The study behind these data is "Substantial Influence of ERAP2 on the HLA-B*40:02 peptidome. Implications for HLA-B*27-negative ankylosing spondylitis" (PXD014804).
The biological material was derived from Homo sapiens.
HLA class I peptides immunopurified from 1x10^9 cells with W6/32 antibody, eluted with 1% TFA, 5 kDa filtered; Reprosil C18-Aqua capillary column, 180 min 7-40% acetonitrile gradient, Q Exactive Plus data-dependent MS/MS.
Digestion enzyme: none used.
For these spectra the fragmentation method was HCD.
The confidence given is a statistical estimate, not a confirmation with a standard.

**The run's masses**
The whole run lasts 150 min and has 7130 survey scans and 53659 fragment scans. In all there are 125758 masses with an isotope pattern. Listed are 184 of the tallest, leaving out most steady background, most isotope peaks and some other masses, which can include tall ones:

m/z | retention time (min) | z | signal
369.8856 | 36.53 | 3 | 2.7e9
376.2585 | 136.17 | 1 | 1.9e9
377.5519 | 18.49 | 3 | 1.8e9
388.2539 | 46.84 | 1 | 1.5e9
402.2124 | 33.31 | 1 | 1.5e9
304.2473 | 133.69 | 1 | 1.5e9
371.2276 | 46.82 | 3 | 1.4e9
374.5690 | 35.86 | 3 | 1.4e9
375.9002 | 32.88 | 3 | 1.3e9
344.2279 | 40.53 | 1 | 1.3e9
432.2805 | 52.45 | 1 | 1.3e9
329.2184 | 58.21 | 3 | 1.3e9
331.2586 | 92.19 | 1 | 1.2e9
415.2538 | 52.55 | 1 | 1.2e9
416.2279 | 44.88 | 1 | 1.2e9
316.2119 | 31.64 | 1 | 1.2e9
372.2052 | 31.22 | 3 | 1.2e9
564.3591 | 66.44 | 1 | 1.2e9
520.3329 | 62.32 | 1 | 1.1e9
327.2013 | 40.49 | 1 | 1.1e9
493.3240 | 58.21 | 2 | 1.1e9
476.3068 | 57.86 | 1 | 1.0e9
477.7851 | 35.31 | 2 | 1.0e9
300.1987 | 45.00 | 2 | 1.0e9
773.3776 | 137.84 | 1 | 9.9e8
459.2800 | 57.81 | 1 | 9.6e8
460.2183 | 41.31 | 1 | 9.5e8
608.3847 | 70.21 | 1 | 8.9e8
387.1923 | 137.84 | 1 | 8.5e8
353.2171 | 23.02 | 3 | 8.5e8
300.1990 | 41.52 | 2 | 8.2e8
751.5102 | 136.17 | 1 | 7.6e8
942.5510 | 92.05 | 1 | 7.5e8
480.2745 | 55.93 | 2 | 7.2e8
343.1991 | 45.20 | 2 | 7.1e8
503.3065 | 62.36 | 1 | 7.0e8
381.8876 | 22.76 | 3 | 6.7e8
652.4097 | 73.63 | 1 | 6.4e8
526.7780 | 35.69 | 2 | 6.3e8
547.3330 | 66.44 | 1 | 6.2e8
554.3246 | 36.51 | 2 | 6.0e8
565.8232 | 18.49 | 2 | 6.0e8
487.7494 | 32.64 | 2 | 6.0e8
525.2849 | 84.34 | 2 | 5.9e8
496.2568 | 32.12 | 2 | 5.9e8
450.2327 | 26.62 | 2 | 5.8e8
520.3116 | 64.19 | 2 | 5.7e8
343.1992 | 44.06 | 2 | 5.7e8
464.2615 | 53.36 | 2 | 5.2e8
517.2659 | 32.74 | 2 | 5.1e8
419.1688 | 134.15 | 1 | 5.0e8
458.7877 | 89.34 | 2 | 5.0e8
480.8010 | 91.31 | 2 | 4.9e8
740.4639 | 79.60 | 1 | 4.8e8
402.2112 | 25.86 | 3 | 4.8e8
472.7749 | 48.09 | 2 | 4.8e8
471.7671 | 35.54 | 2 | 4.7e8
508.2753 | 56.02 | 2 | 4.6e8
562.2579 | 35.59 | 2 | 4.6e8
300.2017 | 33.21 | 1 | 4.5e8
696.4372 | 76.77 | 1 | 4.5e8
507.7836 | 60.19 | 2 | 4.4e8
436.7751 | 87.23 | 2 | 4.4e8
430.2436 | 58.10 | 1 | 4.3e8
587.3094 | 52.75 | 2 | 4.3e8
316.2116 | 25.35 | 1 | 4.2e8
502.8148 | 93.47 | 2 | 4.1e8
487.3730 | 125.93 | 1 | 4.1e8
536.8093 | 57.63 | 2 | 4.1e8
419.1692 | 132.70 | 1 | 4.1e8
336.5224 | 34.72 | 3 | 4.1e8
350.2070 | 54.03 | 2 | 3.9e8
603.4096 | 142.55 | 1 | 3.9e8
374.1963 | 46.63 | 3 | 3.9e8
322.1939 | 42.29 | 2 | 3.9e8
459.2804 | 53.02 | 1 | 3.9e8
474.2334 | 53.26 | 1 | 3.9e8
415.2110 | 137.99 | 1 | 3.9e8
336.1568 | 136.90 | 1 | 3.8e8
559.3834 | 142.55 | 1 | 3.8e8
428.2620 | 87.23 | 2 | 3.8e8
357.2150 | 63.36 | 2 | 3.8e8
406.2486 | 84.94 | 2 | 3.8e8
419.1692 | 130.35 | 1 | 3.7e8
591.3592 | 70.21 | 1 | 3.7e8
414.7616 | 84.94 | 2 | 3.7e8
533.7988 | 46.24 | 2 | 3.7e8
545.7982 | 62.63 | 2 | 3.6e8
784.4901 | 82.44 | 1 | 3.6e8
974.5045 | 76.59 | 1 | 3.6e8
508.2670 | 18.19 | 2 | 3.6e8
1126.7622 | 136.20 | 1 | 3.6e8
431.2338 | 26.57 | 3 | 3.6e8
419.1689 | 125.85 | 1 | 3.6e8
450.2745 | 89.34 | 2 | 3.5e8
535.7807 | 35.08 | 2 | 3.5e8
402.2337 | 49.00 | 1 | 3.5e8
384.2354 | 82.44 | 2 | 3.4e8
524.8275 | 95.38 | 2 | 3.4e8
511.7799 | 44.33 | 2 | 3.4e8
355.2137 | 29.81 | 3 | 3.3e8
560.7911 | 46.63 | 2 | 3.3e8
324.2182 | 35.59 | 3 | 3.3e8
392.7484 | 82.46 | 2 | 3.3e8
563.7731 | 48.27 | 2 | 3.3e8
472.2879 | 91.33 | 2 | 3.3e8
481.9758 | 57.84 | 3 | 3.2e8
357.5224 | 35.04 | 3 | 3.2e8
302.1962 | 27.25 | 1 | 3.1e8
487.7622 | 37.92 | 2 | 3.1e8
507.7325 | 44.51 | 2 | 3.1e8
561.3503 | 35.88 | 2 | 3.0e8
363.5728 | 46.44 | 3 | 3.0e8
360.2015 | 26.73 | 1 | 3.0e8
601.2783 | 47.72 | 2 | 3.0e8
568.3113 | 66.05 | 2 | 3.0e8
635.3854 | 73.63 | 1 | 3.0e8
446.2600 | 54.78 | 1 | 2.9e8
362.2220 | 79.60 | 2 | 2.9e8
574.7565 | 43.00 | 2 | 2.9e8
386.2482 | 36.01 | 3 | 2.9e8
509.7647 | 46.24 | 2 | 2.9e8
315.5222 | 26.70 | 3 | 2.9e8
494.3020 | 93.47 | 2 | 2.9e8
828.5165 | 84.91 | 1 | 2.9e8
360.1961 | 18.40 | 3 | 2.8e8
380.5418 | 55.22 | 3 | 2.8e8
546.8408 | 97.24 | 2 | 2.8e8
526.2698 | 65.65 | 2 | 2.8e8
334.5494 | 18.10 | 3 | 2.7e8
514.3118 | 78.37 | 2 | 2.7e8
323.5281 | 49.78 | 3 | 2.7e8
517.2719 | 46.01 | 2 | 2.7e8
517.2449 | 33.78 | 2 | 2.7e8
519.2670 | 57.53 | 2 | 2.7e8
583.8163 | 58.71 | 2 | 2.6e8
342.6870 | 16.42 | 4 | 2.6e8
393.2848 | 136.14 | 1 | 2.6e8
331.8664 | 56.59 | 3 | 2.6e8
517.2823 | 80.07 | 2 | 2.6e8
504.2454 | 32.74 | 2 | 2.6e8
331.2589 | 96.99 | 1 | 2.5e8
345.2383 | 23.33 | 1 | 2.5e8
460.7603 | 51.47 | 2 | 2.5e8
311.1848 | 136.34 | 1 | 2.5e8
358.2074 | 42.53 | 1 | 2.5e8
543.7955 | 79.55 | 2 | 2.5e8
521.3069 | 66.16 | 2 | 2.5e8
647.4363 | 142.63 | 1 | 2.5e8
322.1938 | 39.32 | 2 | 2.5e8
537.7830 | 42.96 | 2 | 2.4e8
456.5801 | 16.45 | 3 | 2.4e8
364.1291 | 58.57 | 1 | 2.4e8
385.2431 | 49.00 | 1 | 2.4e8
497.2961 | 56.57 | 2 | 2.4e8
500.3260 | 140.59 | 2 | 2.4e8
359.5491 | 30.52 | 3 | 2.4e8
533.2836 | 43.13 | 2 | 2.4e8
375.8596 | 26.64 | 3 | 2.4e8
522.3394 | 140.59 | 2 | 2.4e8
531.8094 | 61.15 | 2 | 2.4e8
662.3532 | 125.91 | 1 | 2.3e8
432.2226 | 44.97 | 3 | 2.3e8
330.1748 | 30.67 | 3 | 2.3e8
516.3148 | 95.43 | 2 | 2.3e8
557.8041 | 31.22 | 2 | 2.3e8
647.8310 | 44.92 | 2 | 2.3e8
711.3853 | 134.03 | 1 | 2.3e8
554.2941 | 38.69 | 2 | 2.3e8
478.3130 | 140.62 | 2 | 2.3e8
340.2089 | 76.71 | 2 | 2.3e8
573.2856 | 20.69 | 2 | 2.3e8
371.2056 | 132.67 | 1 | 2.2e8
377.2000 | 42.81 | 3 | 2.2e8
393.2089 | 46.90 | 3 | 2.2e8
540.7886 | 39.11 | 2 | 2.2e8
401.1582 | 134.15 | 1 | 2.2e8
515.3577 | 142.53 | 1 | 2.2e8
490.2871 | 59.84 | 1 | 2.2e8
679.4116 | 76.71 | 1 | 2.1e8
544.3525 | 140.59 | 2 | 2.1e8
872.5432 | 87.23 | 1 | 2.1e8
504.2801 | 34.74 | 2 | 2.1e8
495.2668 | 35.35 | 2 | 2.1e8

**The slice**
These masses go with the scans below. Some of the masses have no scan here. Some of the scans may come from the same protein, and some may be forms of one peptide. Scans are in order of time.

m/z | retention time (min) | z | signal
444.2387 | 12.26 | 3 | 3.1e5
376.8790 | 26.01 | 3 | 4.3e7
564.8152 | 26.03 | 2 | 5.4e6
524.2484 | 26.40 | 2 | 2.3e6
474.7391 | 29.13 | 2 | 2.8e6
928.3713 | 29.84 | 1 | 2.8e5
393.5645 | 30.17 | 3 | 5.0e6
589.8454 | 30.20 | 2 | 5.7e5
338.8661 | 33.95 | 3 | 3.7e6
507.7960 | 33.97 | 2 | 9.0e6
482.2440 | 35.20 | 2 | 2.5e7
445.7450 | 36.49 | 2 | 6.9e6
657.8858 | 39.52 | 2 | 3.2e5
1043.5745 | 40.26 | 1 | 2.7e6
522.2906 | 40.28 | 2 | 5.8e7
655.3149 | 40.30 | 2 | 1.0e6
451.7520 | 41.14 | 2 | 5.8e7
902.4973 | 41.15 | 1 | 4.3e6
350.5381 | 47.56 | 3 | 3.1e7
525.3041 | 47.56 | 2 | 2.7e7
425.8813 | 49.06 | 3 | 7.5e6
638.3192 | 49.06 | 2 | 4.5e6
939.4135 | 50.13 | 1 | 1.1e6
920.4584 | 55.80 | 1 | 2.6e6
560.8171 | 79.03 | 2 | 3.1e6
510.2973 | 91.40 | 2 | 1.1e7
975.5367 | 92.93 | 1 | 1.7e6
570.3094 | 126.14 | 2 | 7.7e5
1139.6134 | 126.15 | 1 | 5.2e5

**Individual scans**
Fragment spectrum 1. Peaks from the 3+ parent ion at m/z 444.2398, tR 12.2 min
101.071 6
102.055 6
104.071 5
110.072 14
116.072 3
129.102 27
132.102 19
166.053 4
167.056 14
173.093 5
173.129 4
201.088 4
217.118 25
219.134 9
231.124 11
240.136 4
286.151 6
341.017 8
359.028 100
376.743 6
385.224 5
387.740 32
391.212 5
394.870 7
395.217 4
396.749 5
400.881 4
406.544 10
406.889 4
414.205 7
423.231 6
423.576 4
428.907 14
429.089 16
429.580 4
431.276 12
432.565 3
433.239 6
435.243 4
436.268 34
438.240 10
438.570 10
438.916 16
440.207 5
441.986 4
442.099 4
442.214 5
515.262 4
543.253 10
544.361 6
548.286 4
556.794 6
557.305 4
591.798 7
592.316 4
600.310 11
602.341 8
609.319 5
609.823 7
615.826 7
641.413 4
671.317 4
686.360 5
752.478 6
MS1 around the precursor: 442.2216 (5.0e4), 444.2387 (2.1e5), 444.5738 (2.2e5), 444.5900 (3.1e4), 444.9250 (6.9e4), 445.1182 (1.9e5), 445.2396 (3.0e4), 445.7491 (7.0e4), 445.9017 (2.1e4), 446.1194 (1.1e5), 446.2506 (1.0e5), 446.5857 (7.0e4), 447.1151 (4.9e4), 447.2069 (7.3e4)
Labelled peaks:
101.071: imm(Q)
102.055: imm(E)
132.102: y1
219.134: y2
286.151: b2
414.205: b3
438.240: precursor-H2O³⁺
438.570: precursor-NH3³⁺
543.253: b4
548.286: b9-NH3²⁺
556.794: b9²⁺
591.798: b10-NH3²⁺
600.310: b10²⁺
671.317: b5
Candidate peptides: {"REQEQKKANSL": "99%"}
Source protein: Max-binding protein MNT (MNT, Q99583)

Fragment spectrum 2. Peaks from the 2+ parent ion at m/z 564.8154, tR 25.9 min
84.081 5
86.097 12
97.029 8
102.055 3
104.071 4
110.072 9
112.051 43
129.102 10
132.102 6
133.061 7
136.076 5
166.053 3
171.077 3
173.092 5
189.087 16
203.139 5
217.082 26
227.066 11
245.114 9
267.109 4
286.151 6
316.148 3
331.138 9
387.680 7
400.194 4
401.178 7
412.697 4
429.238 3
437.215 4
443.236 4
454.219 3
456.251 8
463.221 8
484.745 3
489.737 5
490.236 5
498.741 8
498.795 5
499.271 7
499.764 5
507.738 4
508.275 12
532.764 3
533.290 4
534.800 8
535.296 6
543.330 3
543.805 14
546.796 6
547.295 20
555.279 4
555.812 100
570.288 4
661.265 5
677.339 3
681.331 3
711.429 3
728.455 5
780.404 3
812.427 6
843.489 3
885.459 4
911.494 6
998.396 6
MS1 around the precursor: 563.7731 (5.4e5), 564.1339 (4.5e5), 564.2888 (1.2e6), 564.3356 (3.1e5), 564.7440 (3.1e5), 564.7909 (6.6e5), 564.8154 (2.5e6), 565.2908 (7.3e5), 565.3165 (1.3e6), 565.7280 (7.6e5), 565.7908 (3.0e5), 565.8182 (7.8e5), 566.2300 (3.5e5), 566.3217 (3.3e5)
Labelled peaks:
86.097: imm(L/I)
102.055: imm(E)
132.102: y1
203.139: y2
286.151: b2
401.178: b3
499.271: b8²⁺
555.812: precursor-H2O²⁺
711.429: y6-NH3
728.455: y6
843.489: y7
Candidate peptides: {"REDNRRVAL": "95%"}
Source protein: Protein YIPF1 (YIPF1, Q9Y548)

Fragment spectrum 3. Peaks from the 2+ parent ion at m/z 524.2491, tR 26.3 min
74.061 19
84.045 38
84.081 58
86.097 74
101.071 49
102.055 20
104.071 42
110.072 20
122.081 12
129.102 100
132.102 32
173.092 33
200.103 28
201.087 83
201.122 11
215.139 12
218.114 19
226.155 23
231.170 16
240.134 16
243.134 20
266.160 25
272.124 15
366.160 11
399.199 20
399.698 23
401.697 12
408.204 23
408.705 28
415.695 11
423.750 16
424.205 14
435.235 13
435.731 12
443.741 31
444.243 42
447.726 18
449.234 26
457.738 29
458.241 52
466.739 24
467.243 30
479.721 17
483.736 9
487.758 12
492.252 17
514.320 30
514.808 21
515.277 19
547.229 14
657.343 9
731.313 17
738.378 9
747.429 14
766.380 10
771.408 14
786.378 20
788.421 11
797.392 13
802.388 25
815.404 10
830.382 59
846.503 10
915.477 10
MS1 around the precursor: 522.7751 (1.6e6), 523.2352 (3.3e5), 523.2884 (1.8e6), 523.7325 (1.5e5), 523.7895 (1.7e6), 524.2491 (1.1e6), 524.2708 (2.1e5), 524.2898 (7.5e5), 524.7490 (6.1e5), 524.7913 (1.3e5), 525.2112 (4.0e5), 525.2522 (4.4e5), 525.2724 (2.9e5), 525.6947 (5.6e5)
Labelled peaks:
84.045: imm(E-H2O)
101.071: imm(Q)
102.055: imm(E)
200.103: y2-H2O
201.087: y2-NH3
218.114: y2
366.160: b6²⁺
415.695: b7²⁺
479.721: b8²⁺
492.252: precursor-CH4SO²⁺
547.229: b4
731.313: b6
766.380: b7-CH4SO
771.408: y7
802.388: a7
830.382: b7
Candidate peptides: {"M[Oxidation]ENRPSVQA": "99%"}
Source protein: Chromatin target of PRMT1 protein (CHTOP, Q9Y3Y2)

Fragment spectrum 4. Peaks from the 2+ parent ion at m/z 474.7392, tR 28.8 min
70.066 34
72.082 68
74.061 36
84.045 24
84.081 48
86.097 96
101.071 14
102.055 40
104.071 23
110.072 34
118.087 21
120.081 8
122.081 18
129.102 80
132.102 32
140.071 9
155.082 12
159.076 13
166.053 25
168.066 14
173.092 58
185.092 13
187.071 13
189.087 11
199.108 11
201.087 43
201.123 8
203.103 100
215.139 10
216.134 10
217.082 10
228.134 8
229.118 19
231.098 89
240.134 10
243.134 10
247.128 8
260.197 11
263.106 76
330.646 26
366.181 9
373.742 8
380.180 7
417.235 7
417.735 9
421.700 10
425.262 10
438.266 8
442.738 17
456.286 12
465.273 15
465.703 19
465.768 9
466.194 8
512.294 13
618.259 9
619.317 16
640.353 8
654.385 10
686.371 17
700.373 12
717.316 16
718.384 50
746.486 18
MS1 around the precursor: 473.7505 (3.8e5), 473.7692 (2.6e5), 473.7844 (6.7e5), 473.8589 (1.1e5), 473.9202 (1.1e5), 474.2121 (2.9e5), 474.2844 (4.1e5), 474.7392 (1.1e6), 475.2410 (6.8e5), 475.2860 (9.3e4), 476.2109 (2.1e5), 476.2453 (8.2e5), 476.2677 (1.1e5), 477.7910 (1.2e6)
Labelled peaks:
70.066: imm(P)
72.082: imm(V)
74.061: a1
84.045: imm(E-H2O)
84.081: imm(K-NH3)
102.055: imm(E)
166.053: y1
199.108: y2-CH4SO
203.103: a2
231.098: b2
263.106: y2
442.738: precursor-CH4SO²⁺
619.317: y5
654.385: y6-CH4SO
686.371: b6
700.373: y6-H2O
718.384: y6
Candidate peptides: {"TEVKVEPM[Oxidation]": "99%"}
Source protein: Kinetochore-associated protein DSN1 homolog (DSN1, Q9H410)

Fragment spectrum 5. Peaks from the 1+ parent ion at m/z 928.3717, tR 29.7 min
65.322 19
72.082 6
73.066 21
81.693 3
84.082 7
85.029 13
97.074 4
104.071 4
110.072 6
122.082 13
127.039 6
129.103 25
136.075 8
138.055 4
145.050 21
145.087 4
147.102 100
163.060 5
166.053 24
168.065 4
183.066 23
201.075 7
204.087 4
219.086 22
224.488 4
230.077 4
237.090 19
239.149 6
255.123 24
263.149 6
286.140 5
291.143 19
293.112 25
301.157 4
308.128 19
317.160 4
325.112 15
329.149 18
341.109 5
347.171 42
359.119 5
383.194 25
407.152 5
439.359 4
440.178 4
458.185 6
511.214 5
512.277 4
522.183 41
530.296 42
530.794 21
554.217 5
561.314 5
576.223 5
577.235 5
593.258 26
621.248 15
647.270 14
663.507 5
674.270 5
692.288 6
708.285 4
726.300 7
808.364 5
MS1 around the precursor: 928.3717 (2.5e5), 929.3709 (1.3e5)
Labelled peaks:
72.082: imm(V)
136.075: imm(Y)
166.053: y1
237.090: y2
286.140: internal DVA
293.112: b2
308.128: y3
341.109: internal END-H2O
359.119: internal END
407.152: b3
458.185: internal ENDV
522.183: b4
593.258: a5
621.248: b5
674.270: b6-H2O
692.288: b6
Candidate peptides: {"YENDVAAM[Oxidation]": "99%"}
Source protein: Insulin-like growth factor 2 mRNA-binding protein 1 (IGF2BP1, Q9NZI8)

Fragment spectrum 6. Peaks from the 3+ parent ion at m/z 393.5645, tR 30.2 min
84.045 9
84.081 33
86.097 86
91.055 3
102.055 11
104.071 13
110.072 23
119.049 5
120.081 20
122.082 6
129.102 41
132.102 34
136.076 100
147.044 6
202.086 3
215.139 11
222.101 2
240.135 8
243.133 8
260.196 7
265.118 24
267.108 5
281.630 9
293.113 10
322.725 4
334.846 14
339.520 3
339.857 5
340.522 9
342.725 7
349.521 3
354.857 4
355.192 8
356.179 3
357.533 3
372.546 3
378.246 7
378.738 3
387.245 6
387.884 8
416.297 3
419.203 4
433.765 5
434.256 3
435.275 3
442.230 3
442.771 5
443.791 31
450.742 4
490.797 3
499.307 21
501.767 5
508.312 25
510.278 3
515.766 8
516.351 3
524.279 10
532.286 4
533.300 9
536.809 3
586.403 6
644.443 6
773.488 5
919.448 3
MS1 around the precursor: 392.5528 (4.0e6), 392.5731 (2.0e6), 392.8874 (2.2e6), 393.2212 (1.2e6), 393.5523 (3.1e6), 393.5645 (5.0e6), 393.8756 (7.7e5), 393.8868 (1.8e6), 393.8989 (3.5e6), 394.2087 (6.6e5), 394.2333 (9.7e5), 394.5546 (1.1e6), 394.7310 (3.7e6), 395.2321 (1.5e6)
Labelled peaks:
84.045: imm(E-H2O)
84.081: imm(K-NH3)
86.097: imm(L/I)
102.055: imm(E)
132.102: y1
136.076: imm(Y)
215.139: internal EL-CO
243.133: internal EL
260.196: y2
265.118: a2
293.113: b2
322.725: y5²⁺
378.246: y6-H2O²⁺
378.738: y6-NH3²⁺
387.245: y6²⁺
387.884: precursor-NH3³⁺
435.275: y7-NH3²⁺
443.791: y7²⁺
499.307: y8-H2O²⁺
508.312: y8²⁺
516.351: y4
644.443: y5
773.488: y6
Candidate peptides: {"YELEKQKKL": "99%"}
Source protein: Nuclear factor erythroid 2-related factor 2 (NFE2L2, Q16236)

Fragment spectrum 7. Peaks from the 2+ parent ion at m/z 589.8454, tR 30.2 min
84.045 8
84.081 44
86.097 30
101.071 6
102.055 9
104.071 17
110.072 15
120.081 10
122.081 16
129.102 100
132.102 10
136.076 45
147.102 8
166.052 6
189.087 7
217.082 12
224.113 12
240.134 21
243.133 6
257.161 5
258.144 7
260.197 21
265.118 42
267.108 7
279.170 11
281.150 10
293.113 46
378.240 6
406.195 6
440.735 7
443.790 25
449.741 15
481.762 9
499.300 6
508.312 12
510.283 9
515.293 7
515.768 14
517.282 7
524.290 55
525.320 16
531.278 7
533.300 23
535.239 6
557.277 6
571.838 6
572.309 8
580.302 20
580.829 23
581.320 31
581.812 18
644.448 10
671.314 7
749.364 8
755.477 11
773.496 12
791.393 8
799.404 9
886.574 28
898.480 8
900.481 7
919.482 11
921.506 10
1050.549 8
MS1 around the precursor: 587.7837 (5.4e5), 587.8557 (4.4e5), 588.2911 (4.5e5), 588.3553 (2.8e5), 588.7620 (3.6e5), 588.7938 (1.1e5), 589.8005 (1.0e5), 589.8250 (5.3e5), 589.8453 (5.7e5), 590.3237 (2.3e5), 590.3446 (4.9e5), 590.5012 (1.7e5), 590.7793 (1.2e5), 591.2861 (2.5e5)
Same neutral mass as scan 6, at another charge and at about the same time. The peaks in common include scan 6's b2, y1, y2, y5, y6, y7²⁺ and y8²⁺.
Labelled peaks:
84.045: imm(E-H2O)
84.081: imm(K-NH3)
86.097: imm(L/I)
101.071: imm(Q)
102.055: imm(E)
132.102: y1
136.076: imm(Y)
240.134: internal EK-H2O
243.133: internal EL
257.161: internal KQ
258.144: internal EK
260.197: y2
265.118: a2
293.113: b2
378.240: y6-H2O²⁺
406.195: b3
443.790: y7²⁺
499.300: y8-H2O²⁺
508.312: y8²⁺
515.293: b8-H2O²⁺
524.290: b8²⁺
535.239: b4
644.448: y5
755.477: y6-H2O
773.496: y6
791.393: b6
886.574: y7
919.482: b7
Candidate peptides: {"YELEKQKKL": "99%"}
Source protein: Nuclear factor erythroid 2-related factor 2 (NFE2L2, Q16236)

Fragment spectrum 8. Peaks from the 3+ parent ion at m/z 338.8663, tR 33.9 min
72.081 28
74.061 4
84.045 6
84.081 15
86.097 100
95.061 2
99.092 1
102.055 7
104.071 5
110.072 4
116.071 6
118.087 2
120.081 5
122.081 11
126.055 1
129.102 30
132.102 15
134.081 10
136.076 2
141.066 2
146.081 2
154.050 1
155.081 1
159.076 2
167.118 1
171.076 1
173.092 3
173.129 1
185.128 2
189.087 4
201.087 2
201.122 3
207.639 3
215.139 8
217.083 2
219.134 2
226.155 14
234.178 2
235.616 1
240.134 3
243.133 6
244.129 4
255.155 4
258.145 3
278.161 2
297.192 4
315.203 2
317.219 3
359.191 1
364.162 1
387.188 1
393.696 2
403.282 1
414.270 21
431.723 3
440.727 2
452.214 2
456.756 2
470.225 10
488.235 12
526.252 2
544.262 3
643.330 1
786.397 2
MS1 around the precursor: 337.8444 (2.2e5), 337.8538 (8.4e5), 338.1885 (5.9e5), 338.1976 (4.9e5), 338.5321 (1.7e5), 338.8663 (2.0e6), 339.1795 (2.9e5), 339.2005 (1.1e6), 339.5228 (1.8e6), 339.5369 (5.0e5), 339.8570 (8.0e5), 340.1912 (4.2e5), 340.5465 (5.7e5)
Labelled peaks:
72.081: imm(V)
74.061: imm(T)
84.045: imm(E-H2O)
84.081: imm(K-NH3)
86.097: imm(L/I)
102.055: imm(E)
118.087: y1
207.639: y4²⁺
215.139: internal TI
226.155: internal PK
235.616: b4-H2O²⁺
240.134: b2-H2O
258.145: b2
297.192: internal PKA
317.219: y3
359.191: a3
387.188: b3
414.270: y4
470.225: b4-H2O
488.235: b4
Candidate peptides: {"KEETIPKAV": "99%"}
Source protein: HEAT repeat-containing protein 1 (HEATR1, Q9H583)

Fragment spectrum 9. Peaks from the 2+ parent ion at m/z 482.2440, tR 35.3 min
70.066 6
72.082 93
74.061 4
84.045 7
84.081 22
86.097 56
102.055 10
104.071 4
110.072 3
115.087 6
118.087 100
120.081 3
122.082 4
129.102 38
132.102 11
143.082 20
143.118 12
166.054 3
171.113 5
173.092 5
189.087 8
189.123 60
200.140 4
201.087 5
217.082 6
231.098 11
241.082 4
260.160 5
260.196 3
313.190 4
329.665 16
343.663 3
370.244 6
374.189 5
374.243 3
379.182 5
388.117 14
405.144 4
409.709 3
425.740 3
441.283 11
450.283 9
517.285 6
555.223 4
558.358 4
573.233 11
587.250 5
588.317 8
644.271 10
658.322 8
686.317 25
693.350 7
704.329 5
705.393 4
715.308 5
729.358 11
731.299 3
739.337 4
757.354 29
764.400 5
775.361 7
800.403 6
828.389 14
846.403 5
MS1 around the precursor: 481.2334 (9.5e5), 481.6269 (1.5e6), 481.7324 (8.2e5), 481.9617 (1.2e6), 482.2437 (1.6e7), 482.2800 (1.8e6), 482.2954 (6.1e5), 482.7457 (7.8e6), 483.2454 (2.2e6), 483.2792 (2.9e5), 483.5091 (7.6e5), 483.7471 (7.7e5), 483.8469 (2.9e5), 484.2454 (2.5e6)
Labelled peaks:
72.082: imm(V)
84.045: imm(E-H2O)
84.081: imm(K-NH3)
86.097: imm(L/I)
102.055: a1
115.087: internal AA-CO
118.087: y1
143.082: internal AA
171.113: y2-H2O
189.123: y2
231.098: a2
241.082: b2-H2O
260.160: y3
313.190: internal GIAA
343.663: b6-H2O²⁺
370.244: internal KGIA
379.182: b7-H2O²⁺
388.117: b3-H2O
558.358: y6
573.233: b5-H2O
686.317: b6-H2O
704.329: b6
705.393: y7
757.354: b7-H2O
775.361: b7
828.389: b8-H2O
846.403: b8
Candidate peptides: {"EEM[Oxidation]KGIAAV": "99%"}
Source protein: Acid ceramidase (ASAH1, Q13510)

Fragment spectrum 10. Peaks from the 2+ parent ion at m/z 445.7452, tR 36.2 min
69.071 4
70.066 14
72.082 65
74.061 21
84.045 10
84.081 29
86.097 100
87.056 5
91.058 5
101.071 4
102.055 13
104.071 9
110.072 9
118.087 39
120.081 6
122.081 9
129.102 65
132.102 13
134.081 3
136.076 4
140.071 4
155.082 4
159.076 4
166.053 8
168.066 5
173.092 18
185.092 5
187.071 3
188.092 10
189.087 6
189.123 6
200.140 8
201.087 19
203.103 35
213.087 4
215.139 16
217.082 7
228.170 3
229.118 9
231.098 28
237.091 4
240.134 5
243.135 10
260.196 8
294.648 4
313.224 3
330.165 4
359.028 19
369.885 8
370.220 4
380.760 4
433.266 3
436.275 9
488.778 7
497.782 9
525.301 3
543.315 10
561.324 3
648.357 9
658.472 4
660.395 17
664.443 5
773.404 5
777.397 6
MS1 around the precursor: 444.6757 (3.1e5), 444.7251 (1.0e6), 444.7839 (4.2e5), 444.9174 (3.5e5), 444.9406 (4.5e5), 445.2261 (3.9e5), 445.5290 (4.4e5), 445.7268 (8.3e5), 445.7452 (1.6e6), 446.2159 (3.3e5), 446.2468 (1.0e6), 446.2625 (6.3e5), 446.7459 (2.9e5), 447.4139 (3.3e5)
Labelled peaks:
72.082: imm(V)
74.061: a1
84.045: imm(E-H2O)
84.081: imm(K-NH3)
86.097: imm(L/I)
102.055: imm(E)
118.087: y1
173.092: internal EA-CO
200.140: internal AK
201.087: internal EA
203.103: a2
213.087: b2-H2O
215.139: internal IT
229.118: y2-H2O
231.098: b2
313.224: internal AKI
330.165: y3-H2O
525.301: b5-H2O
543.315: b5
660.395: y6
773.404: b7
Candidate peptides: {"TEAKITEV": "90%"}
Source protein: Kinetochore-associated protein DSN1 homolog (DSN1, Q9H410)

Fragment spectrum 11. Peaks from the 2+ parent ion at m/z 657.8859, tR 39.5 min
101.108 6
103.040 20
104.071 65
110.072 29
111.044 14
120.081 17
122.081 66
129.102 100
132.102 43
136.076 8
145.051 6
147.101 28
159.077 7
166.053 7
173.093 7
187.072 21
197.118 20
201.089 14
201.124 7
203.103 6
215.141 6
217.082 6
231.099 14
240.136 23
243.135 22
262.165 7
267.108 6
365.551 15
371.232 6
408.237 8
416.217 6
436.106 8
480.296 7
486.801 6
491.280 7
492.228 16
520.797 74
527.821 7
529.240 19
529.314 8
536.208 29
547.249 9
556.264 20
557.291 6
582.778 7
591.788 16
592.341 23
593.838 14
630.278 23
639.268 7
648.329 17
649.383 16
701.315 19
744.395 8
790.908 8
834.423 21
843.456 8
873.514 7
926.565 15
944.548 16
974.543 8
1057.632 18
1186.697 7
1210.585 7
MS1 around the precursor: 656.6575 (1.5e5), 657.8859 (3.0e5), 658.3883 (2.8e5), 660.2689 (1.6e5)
Labelled peaks:
101.108: a1
132.102: y1
240.136: b2-H2O
243.135: y2-H2O
371.232: b3
520.797: y9-NH3²⁺
527.821: b9²⁺
529.314: y9²⁺
557.291: b5
592.341: b10²⁺
593.838: y10²⁺
649.383: precursor-NH3²⁺
873.514: y7
926.565: b8
944.548: y8
1057.632: y9
1186.697: y10
Candidate peptides: {"KEIADLKKQEL": "99%"}
Source protein: HEAT repeat-containing protein 1 (HEATR1, Q9H583)

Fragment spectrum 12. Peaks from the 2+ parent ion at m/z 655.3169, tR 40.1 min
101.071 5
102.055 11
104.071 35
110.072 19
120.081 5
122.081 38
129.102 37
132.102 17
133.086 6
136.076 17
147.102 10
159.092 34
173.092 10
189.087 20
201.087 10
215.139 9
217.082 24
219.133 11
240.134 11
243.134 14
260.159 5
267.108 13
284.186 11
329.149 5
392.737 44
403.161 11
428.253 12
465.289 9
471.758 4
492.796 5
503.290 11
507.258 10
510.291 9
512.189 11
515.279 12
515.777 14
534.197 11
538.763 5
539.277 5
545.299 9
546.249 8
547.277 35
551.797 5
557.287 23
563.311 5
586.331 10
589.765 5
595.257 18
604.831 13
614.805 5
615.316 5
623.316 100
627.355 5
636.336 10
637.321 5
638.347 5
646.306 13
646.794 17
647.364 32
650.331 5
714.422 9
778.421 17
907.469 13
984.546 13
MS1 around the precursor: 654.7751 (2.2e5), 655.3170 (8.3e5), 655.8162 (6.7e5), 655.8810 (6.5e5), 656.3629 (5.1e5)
Labelled peaks:
101.071: imm(Q)
102.055: imm(E)
132.102: y1
159.092: imm(W)
189.087: a2
217.082: b2
219.133: y2
403.161: b3
503.290: y4
515.279: y8-CH4SO²⁺
515.777: y8-CH4SO²⁺+i
538.763: y8-NH3²⁺
546.249: b8²⁺
547.277: y8²⁺
586.331: y5-CH4SO
589.765: b9²⁺
623.316: precursor-CH4SO²⁺
646.306: precursor-H2O²⁺
646.794: precursor-NH3²⁺
650.331: y5
714.422: y6-CH4SO
778.421: y6
907.469: y7
Candidate peptides: {"SEWEKM[Oxidation]RQSL": "99%"}
Source protein: E3 ubiquitin-protein ligase listerin (LTN1, O94822)

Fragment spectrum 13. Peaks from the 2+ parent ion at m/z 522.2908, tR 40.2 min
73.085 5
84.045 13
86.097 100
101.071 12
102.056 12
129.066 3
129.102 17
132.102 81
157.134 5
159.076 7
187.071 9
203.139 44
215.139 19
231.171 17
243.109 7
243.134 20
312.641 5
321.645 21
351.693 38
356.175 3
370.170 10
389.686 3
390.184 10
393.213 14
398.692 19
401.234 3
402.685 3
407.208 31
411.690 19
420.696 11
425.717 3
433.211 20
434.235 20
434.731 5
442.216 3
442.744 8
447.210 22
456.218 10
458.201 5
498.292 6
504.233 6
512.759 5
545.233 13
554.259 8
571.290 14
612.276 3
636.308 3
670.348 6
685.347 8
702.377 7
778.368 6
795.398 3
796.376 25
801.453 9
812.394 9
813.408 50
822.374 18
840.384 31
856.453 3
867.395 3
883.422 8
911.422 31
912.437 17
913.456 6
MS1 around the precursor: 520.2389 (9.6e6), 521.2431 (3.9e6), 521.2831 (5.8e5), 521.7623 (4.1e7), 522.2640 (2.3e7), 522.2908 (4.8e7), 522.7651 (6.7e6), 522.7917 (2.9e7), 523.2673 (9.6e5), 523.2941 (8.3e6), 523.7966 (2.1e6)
Labelled peaks:
84.045: imm(E-H2O)
86.097: imm(L/I)
101.071: imm(Q)
102.056: imm(E)
132.102: y1
215.139: a2
231.171: y2
243.109: internal NQ
243.134: b2
398.692: b7-NH3²⁺
401.234: y7²⁺
407.208: b7²⁺
685.347: b6
795.398: b7-H2O
796.376: b7-NH3
801.453: y7
813.408: b7
913.456: y8-NH3
Candidate peptides: {"LEKAENQVL": "95%"}
Source protein: B-cell receptor-associated protein 31 (BCAP31, P51572)

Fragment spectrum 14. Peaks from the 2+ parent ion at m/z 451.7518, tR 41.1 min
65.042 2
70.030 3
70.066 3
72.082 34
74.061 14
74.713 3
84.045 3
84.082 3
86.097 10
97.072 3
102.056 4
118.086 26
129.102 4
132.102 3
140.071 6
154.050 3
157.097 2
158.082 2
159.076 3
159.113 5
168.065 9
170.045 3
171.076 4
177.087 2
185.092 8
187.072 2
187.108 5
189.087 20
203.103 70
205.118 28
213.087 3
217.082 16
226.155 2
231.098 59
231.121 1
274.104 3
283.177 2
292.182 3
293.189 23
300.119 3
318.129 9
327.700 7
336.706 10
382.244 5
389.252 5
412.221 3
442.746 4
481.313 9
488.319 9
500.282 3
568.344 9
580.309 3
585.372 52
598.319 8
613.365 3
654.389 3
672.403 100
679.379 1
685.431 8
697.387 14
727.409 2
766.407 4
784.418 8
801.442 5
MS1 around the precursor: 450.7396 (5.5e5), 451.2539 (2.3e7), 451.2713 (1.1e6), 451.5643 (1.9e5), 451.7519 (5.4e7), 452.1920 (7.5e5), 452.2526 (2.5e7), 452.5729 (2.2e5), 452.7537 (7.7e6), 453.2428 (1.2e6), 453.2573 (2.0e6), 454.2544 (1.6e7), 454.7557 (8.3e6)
Labelled peaks:
70.066: imm(P)
72.082: imm(V)
74.061: a1
84.045: imm(E-H2O)
86.097: imm(L/I)
102.056: imm(E)
132.102: y1
157.097: internal SP-CO
185.092: internal SP
189.087: internal ES-CO
203.103: a2
213.087: b2-H2O
217.082: internal ES
231.098: b2
293.189: y5²⁺
300.119: b3-H2O
318.129: b3
327.700: y6-H2O²⁺
336.706: y6²⁺
389.252: y3
442.746: precursor-H2O²⁺
488.319: y4
568.344: y5-NH3
585.372: y5
654.389: y6-H2O
672.403: y6
784.418: y7-NH3
801.442: y7
Candidate peptides: {"TESPVRTL": "99%"}
Source protein: Peptidyl-prolyl cis-trans isomerase FKBP11 (FKBP11, Q9NYL4)

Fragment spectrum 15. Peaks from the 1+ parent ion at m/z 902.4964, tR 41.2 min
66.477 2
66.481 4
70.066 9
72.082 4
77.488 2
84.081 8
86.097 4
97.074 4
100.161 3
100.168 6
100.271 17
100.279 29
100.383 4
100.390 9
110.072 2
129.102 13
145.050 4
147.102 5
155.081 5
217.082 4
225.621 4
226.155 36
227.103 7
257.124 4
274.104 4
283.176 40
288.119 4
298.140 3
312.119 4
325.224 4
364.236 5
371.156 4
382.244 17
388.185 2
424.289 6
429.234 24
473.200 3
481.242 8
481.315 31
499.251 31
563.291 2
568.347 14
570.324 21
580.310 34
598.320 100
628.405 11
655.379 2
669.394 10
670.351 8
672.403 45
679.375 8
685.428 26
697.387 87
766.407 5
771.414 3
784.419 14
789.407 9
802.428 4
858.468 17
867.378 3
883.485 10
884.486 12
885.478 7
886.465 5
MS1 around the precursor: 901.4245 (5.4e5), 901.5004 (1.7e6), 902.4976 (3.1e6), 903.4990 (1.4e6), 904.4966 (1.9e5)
Labelled peaks:
70.066: imm(P)
72.082: imm(V)
86.097: imm(L/I)
568.347: y5-NH3
655.379: y6-NH3
670.351: b6
672.403: y6
771.414: b7
784.419: y7-NH3
884.486: precursor-H2O
885.478: precursor-NH3
Candidate peptides: {"TESPVRTL": "90%"}
Source protein: Peptidyl-prolyl cis-trans isomerase FKBP11 (FKBP11, Q9NYL4)

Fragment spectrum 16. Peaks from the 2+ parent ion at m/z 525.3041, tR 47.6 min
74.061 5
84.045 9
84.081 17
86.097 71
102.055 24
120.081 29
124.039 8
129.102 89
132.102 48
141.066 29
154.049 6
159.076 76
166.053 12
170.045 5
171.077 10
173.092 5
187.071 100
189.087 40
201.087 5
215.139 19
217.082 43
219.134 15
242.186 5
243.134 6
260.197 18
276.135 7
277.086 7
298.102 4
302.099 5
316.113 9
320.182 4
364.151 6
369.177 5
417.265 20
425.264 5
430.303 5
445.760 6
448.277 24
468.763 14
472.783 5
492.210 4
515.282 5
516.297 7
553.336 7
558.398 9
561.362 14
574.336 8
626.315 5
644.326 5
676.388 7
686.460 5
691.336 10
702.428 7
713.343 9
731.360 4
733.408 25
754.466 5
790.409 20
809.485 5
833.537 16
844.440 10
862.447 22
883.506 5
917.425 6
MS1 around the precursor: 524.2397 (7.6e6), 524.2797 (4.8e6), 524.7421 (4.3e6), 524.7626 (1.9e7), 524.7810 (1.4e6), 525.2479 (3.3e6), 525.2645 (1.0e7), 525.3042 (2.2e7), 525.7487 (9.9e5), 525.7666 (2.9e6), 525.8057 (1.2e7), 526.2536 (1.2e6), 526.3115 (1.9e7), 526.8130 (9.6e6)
Labelled peaks:
84.045: imm(E-H2O)
84.081: imm(K-NH3)
86.097: imm(L/I)
102.055: imm(E)
120.081: imm(F)
132.102: y1
189.087: a2
217.082: b2
242.186: y2-H2O
260.197: y2
364.151: b3
417.265: y7²⁺
430.303: y4
472.783: y8-H2O²⁺
492.210: b4
516.297: precursor-H2O²⁺
558.398: y5
686.460: y6
691.336: b6
790.409: b7
Candidate peptides: {"SEFQKAVKL": "99%"}
Source protein: ER degradation-enhancing alpha-mannosidase-like protein 1 (EDEM1, Q92611)

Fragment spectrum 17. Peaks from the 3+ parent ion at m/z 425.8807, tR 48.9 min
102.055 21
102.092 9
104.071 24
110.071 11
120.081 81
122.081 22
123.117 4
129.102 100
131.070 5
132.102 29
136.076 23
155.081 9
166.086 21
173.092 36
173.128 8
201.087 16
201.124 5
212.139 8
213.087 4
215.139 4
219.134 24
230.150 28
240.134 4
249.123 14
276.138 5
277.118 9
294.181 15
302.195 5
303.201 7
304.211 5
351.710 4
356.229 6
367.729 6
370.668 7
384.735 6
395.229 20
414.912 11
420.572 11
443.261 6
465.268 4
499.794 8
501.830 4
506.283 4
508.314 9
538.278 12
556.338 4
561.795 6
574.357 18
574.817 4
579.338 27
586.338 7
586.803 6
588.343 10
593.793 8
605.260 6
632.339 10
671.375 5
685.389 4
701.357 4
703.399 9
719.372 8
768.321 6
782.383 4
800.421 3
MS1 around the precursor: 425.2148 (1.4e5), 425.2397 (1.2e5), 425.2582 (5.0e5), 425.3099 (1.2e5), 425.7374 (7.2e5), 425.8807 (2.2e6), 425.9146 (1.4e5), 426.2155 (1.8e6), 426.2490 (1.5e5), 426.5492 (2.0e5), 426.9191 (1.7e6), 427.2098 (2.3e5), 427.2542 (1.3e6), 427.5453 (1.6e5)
Labelled peaks:
102.055: imm(E)
120.081: imm(F)
136.076: imm(Y)
166.086: y1
173.092: a2
201.087: b2
294.181: y2
395.229: y3
506.283: y8-CH4SO²⁺
508.314: y4
538.278: y8²⁺
593.793: y9-H2O²⁺
605.260: b5
671.375: y5
768.321: b6
800.421: y6
Candidate peptides: {"AEM[Oxidation]KEYITKF": "99%"}
Source protein: Kinetochore-associated protein DSN1 homolog (DSN1, Q9H410)

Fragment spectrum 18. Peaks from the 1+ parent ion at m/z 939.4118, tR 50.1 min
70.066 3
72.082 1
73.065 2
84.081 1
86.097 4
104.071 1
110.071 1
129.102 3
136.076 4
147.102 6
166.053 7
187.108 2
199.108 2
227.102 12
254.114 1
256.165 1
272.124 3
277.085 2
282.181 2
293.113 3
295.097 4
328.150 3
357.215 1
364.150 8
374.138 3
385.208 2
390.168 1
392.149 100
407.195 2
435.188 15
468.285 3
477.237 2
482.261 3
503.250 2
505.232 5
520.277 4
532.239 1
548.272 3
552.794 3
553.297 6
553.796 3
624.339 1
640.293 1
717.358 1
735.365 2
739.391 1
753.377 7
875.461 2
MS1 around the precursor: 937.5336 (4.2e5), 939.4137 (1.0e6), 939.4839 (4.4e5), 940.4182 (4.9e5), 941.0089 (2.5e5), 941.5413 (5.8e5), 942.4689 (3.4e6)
Labelled peaks:
70.066: imm(P)
86.097: imm(L/I)
136.076: imm(Y)
166.053: y1
199.108: internal PE-CO
227.102: internal PE
254.114: internal EAA-H2O
256.165: internal AAI
272.124: internal EAA
277.085: y2-H2O
282.181: internal AIP
293.113: b2
295.097: y2
328.150: y3-CH4SO
364.150: b3
374.138: y3-H2O
385.208: internal EAAI
392.149: y3
407.195: a4
435.188: b4
505.232: y4
520.277: a5
548.272: b5
Candidate peptides: {"YEAAIPEM[Oxidation]": "99%"}
Source protein: Activating signal cointegrator 1 complex subunit 2 (ASCC2, Q9H1I8)

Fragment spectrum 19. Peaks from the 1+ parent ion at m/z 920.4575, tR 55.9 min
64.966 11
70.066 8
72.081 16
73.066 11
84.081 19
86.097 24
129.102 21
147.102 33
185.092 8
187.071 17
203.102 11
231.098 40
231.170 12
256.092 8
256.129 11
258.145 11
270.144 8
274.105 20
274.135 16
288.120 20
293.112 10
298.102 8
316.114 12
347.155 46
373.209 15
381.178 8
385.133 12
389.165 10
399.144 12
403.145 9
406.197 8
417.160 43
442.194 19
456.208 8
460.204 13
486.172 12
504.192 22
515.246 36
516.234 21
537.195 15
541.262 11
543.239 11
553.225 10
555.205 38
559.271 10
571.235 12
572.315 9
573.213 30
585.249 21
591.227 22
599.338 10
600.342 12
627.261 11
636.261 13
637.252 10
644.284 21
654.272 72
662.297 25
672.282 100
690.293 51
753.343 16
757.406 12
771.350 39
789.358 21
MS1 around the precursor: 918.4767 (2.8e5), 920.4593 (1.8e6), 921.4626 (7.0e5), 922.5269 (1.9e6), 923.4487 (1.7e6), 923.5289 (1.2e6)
Labelled peaks:
72.081: imm(V)
86.097: imm(L/I)
203.102: a2
231.098: b2
231.170: y2
256.092: internal GES-H2O
274.105: internal GES
288.120: b3
298.102: internal EGE-H2O
316.114: internal EGE
373.209: internal SSVV
389.165: a4
399.144: b4-H2O
403.145: internal EGES
417.160: b4
504.192: b5
573.213: b6-H2O
591.227: b6
662.297: a7
672.282: b7-H2O
690.293: b7
771.350: b8-H2O
789.358: b8
Candidate peptides: {"TEGESSVVL": "99%"}
Source protein: Integrator complex assembly factor BRAT1 (BRAT1, Q6PJG6)

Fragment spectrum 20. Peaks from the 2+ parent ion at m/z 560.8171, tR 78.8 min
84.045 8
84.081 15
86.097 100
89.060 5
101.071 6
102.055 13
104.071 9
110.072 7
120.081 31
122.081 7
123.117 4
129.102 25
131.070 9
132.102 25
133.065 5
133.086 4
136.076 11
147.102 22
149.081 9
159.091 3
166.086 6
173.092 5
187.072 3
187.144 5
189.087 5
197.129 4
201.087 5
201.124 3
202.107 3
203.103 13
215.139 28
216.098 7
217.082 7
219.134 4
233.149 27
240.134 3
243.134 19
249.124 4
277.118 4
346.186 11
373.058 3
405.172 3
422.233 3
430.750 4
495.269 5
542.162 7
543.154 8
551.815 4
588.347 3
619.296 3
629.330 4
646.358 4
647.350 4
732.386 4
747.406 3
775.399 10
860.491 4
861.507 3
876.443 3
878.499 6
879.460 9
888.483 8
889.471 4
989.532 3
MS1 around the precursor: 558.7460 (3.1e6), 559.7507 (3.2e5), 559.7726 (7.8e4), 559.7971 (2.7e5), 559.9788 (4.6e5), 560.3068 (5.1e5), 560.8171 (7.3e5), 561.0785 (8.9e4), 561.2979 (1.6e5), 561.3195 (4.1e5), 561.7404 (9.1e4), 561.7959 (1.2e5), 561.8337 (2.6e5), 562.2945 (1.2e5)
Labelled peaks:
84.045: imm(E-H2O)
84.081: imm(K-NH3)
86.097: imm(L/I)
101.071: imm(Q)
102.055: imm(E)
120.081: imm(F)
132.102: y1
215.139: a2
233.149: y2
243.134: b2
249.124: internal FE-CO
277.118: internal FE
430.750: y7-H2O²⁺
495.269: b8²⁺
551.815: precursor-H2O²⁺
629.330: b5-H2O
732.386: y6-H2O
747.406: a6
775.399: b6
860.491: y7-H2O
878.499: y7
888.483: b7
989.532: b8
Candidate peptides: {"LEKFEQLTL": "99%"}
Source protein: Chitobiosyldiphosphodolichol beta-mannosyltransferase (ALG1, Q9BT22)

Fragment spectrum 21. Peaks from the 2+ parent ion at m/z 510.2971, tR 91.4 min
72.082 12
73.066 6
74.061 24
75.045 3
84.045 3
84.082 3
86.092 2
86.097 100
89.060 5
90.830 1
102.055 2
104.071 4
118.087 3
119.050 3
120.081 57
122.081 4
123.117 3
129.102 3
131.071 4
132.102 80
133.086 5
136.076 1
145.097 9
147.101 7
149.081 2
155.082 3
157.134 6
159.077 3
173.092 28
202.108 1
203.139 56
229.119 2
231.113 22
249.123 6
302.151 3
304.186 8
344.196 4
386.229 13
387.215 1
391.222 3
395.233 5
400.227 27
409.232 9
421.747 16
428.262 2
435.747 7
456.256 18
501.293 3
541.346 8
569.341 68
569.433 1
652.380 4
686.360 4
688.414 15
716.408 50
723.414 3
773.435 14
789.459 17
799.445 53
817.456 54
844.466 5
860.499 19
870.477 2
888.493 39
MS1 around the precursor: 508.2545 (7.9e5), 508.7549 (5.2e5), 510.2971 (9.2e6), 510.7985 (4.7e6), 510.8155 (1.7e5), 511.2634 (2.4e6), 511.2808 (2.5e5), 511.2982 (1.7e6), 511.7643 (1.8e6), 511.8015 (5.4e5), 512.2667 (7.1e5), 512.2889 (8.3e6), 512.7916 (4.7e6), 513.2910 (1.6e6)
Labelled peaks:
74.061: imm(T)
84.045: imm(E-H2O)
86.097: imm(L/I)
102.055: imm(E)
120.081: imm(F)
132.102: y1
145.097: internal TA-CO
155.082: internal TA-H2O
173.092: internal TA
203.139: y2
231.113: internal FT-H2O
249.123: internal FT
304.186: y3
400.227: b7-H2O²⁺
409.232: b7²⁺
428.262: a4
435.747: b8-H2O²⁺
456.256: b4
501.293: precursor-H2O²⁺
541.346: a5
569.341: b5
688.414: a6
716.408: b6
789.459: a7
799.445: b7-H2O
817.456: b7
860.499: a8
870.477: b8-H2O
888.493: b8
Candidate peptides: {"REGLLFTAL": "99%"}
Source protein: Sphingosine 1-phosphate receptor 4 (S1PR4, O95977)

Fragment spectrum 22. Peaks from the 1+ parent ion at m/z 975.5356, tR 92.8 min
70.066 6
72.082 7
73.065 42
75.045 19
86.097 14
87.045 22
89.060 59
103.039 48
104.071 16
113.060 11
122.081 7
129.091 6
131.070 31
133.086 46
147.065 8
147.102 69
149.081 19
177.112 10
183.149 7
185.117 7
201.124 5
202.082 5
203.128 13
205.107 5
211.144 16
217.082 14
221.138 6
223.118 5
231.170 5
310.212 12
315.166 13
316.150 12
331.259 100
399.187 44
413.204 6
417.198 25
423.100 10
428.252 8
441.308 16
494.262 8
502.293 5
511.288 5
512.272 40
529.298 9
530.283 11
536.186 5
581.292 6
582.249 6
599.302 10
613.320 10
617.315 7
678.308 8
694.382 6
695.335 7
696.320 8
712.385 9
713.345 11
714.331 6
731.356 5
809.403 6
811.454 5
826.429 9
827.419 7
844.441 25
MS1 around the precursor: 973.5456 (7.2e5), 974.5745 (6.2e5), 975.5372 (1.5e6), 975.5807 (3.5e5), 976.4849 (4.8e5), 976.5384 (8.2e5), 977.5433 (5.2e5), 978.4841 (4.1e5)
Labelled peaks:
72.082: imm(V)
86.097: imm(L/I)
217.082: b2
315.166: internal ISN
316.150: b3
399.187: b4-H2O
417.198: b4
428.252: y4-H2O
512.272: b5-H2O
530.283: b5
599.302: b6-H2O
617.315: b6
713.345: b7-H2O
714.331: b7-NH3
731.356: b7
826.429: b8-H2O
827.419: b8-NH3
844.441: b8
Candidate peptides: {"SEVTISNLL": "98%"}
Source protein: HEAT repeat-containing protein 1 (HEATR1, Q9H583)

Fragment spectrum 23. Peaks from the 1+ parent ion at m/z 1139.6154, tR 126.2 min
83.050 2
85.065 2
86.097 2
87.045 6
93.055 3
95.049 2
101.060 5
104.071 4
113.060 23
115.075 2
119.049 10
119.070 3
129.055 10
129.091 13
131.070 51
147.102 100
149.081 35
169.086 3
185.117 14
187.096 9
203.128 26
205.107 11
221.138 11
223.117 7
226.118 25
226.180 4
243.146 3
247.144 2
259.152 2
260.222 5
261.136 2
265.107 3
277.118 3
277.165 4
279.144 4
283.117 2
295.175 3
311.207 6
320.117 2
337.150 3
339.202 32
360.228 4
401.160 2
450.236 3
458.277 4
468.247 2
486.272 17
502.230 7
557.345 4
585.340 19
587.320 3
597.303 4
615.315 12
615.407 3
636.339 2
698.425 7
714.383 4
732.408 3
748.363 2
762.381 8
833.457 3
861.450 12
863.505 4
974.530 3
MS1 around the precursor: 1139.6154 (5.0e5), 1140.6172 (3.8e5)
Labelled peaks:
86.097: imm(L/I)
277.118: b2
360.228: y3-H2O
502.230: b4
587.320: a5
597.303: b5-H2O
615.315: b5
762.381: b6
833.457: a7
861.450: b7
863.505: y7
974.530: b8
Candidate peptides: {"FEPQIFVIF": "90%"}
Source protein: Protein mono-ADP-ribosyltransferase TIPARP (TIPARP, Q7Z3E1)

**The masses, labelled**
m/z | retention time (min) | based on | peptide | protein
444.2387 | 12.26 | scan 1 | REQEQKKANSL | MNT
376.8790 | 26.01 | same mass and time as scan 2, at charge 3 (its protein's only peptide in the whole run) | REDNRRVAL | YIPF1 (rests on one peptide)
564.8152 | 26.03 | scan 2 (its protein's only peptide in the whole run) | REDNRRVAL | YIPF1 (rests on one peptide)
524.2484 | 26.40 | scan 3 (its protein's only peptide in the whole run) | M[Oxidation]ENRPSVQA | CHTOP (rests on one peptide)
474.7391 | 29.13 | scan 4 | TEVKVEPM[Oxidation] | DSN1
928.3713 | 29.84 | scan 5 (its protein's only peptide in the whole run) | YENDVAAM[Oxidation] | IGF2BP1 (rests on one peptide)
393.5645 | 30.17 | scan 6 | YELEKQKKL | NFE2L2
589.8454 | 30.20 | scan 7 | YELEKQKKL | NFE2L2
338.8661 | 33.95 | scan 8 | KEETIPKAV | HEATR1
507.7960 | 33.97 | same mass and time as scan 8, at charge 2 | KEETIPKAV | HEATR1
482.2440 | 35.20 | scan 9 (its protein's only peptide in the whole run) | EEM[Oxidation]KGIAAV | ASAH1 (rests on one peptide)
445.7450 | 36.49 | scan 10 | TEAKITEV | DSN1
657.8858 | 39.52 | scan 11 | KEIADLKKQEL | HEATR1
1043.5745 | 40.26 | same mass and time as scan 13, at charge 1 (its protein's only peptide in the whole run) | LEKAENQVL | BCAP31 (rests on one peptide)
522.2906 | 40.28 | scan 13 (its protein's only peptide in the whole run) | LEKAENQVL | BCAP31 (rests on one peptide)
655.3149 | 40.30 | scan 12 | SEWEKM[Oxidation]RQSL | LTN1
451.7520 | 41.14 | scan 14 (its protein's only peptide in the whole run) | TESPVRTL | FKBP11 (rests on one peptide)
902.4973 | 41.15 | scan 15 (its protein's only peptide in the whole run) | TESPVRTL | FKBP11 (rests on one peptide)
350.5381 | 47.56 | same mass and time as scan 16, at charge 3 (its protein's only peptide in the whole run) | SEFQKAVKL | EDEM1 (rests on one peptide)
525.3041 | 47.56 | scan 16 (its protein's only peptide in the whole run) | SEFQKAVKL | EDEM1 (rests on one peptide)
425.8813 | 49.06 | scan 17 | AEM[Oxidation]KEYITKF | DSN1
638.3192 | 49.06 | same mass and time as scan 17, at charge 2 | AEM[Oxidation]KEYITKF | DSN1
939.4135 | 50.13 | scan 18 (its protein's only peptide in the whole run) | YEAAIPEM[Oxidation] | ASCC2 (rests on one peptide)
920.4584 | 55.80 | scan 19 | TEGESSVVL | BRAT1
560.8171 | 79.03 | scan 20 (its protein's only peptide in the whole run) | LEKFEQLTL | ALG1 (rests on one peptide)
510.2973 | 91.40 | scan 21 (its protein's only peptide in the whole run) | REGLLFTAL | S1PR4 (rests on one peptide)
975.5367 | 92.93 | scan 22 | SEVTISNLL | HEATR1
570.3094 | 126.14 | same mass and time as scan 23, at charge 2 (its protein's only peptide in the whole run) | FEPQIFVIF | TIPARP (rests on one peptide)
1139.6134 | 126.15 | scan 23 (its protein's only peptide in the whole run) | FEPQIFVIF | TIPARP (rests on one peptide)

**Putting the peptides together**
- Scans 4, 10 and 17: 3 peptides of Kinetochore-associated protein DSN1 homolog (DSN1, Q9H410). These scans cover residues 209-218 and 245-257 of its 356 residues.
- Scans 8, 11 and 22: 3 peptides of HEAT repeat-containing protein 1 (HEATR1, Q9H583). These scans cover residues 449-459, 550-558 and 1477-1485 of its 2144 residues.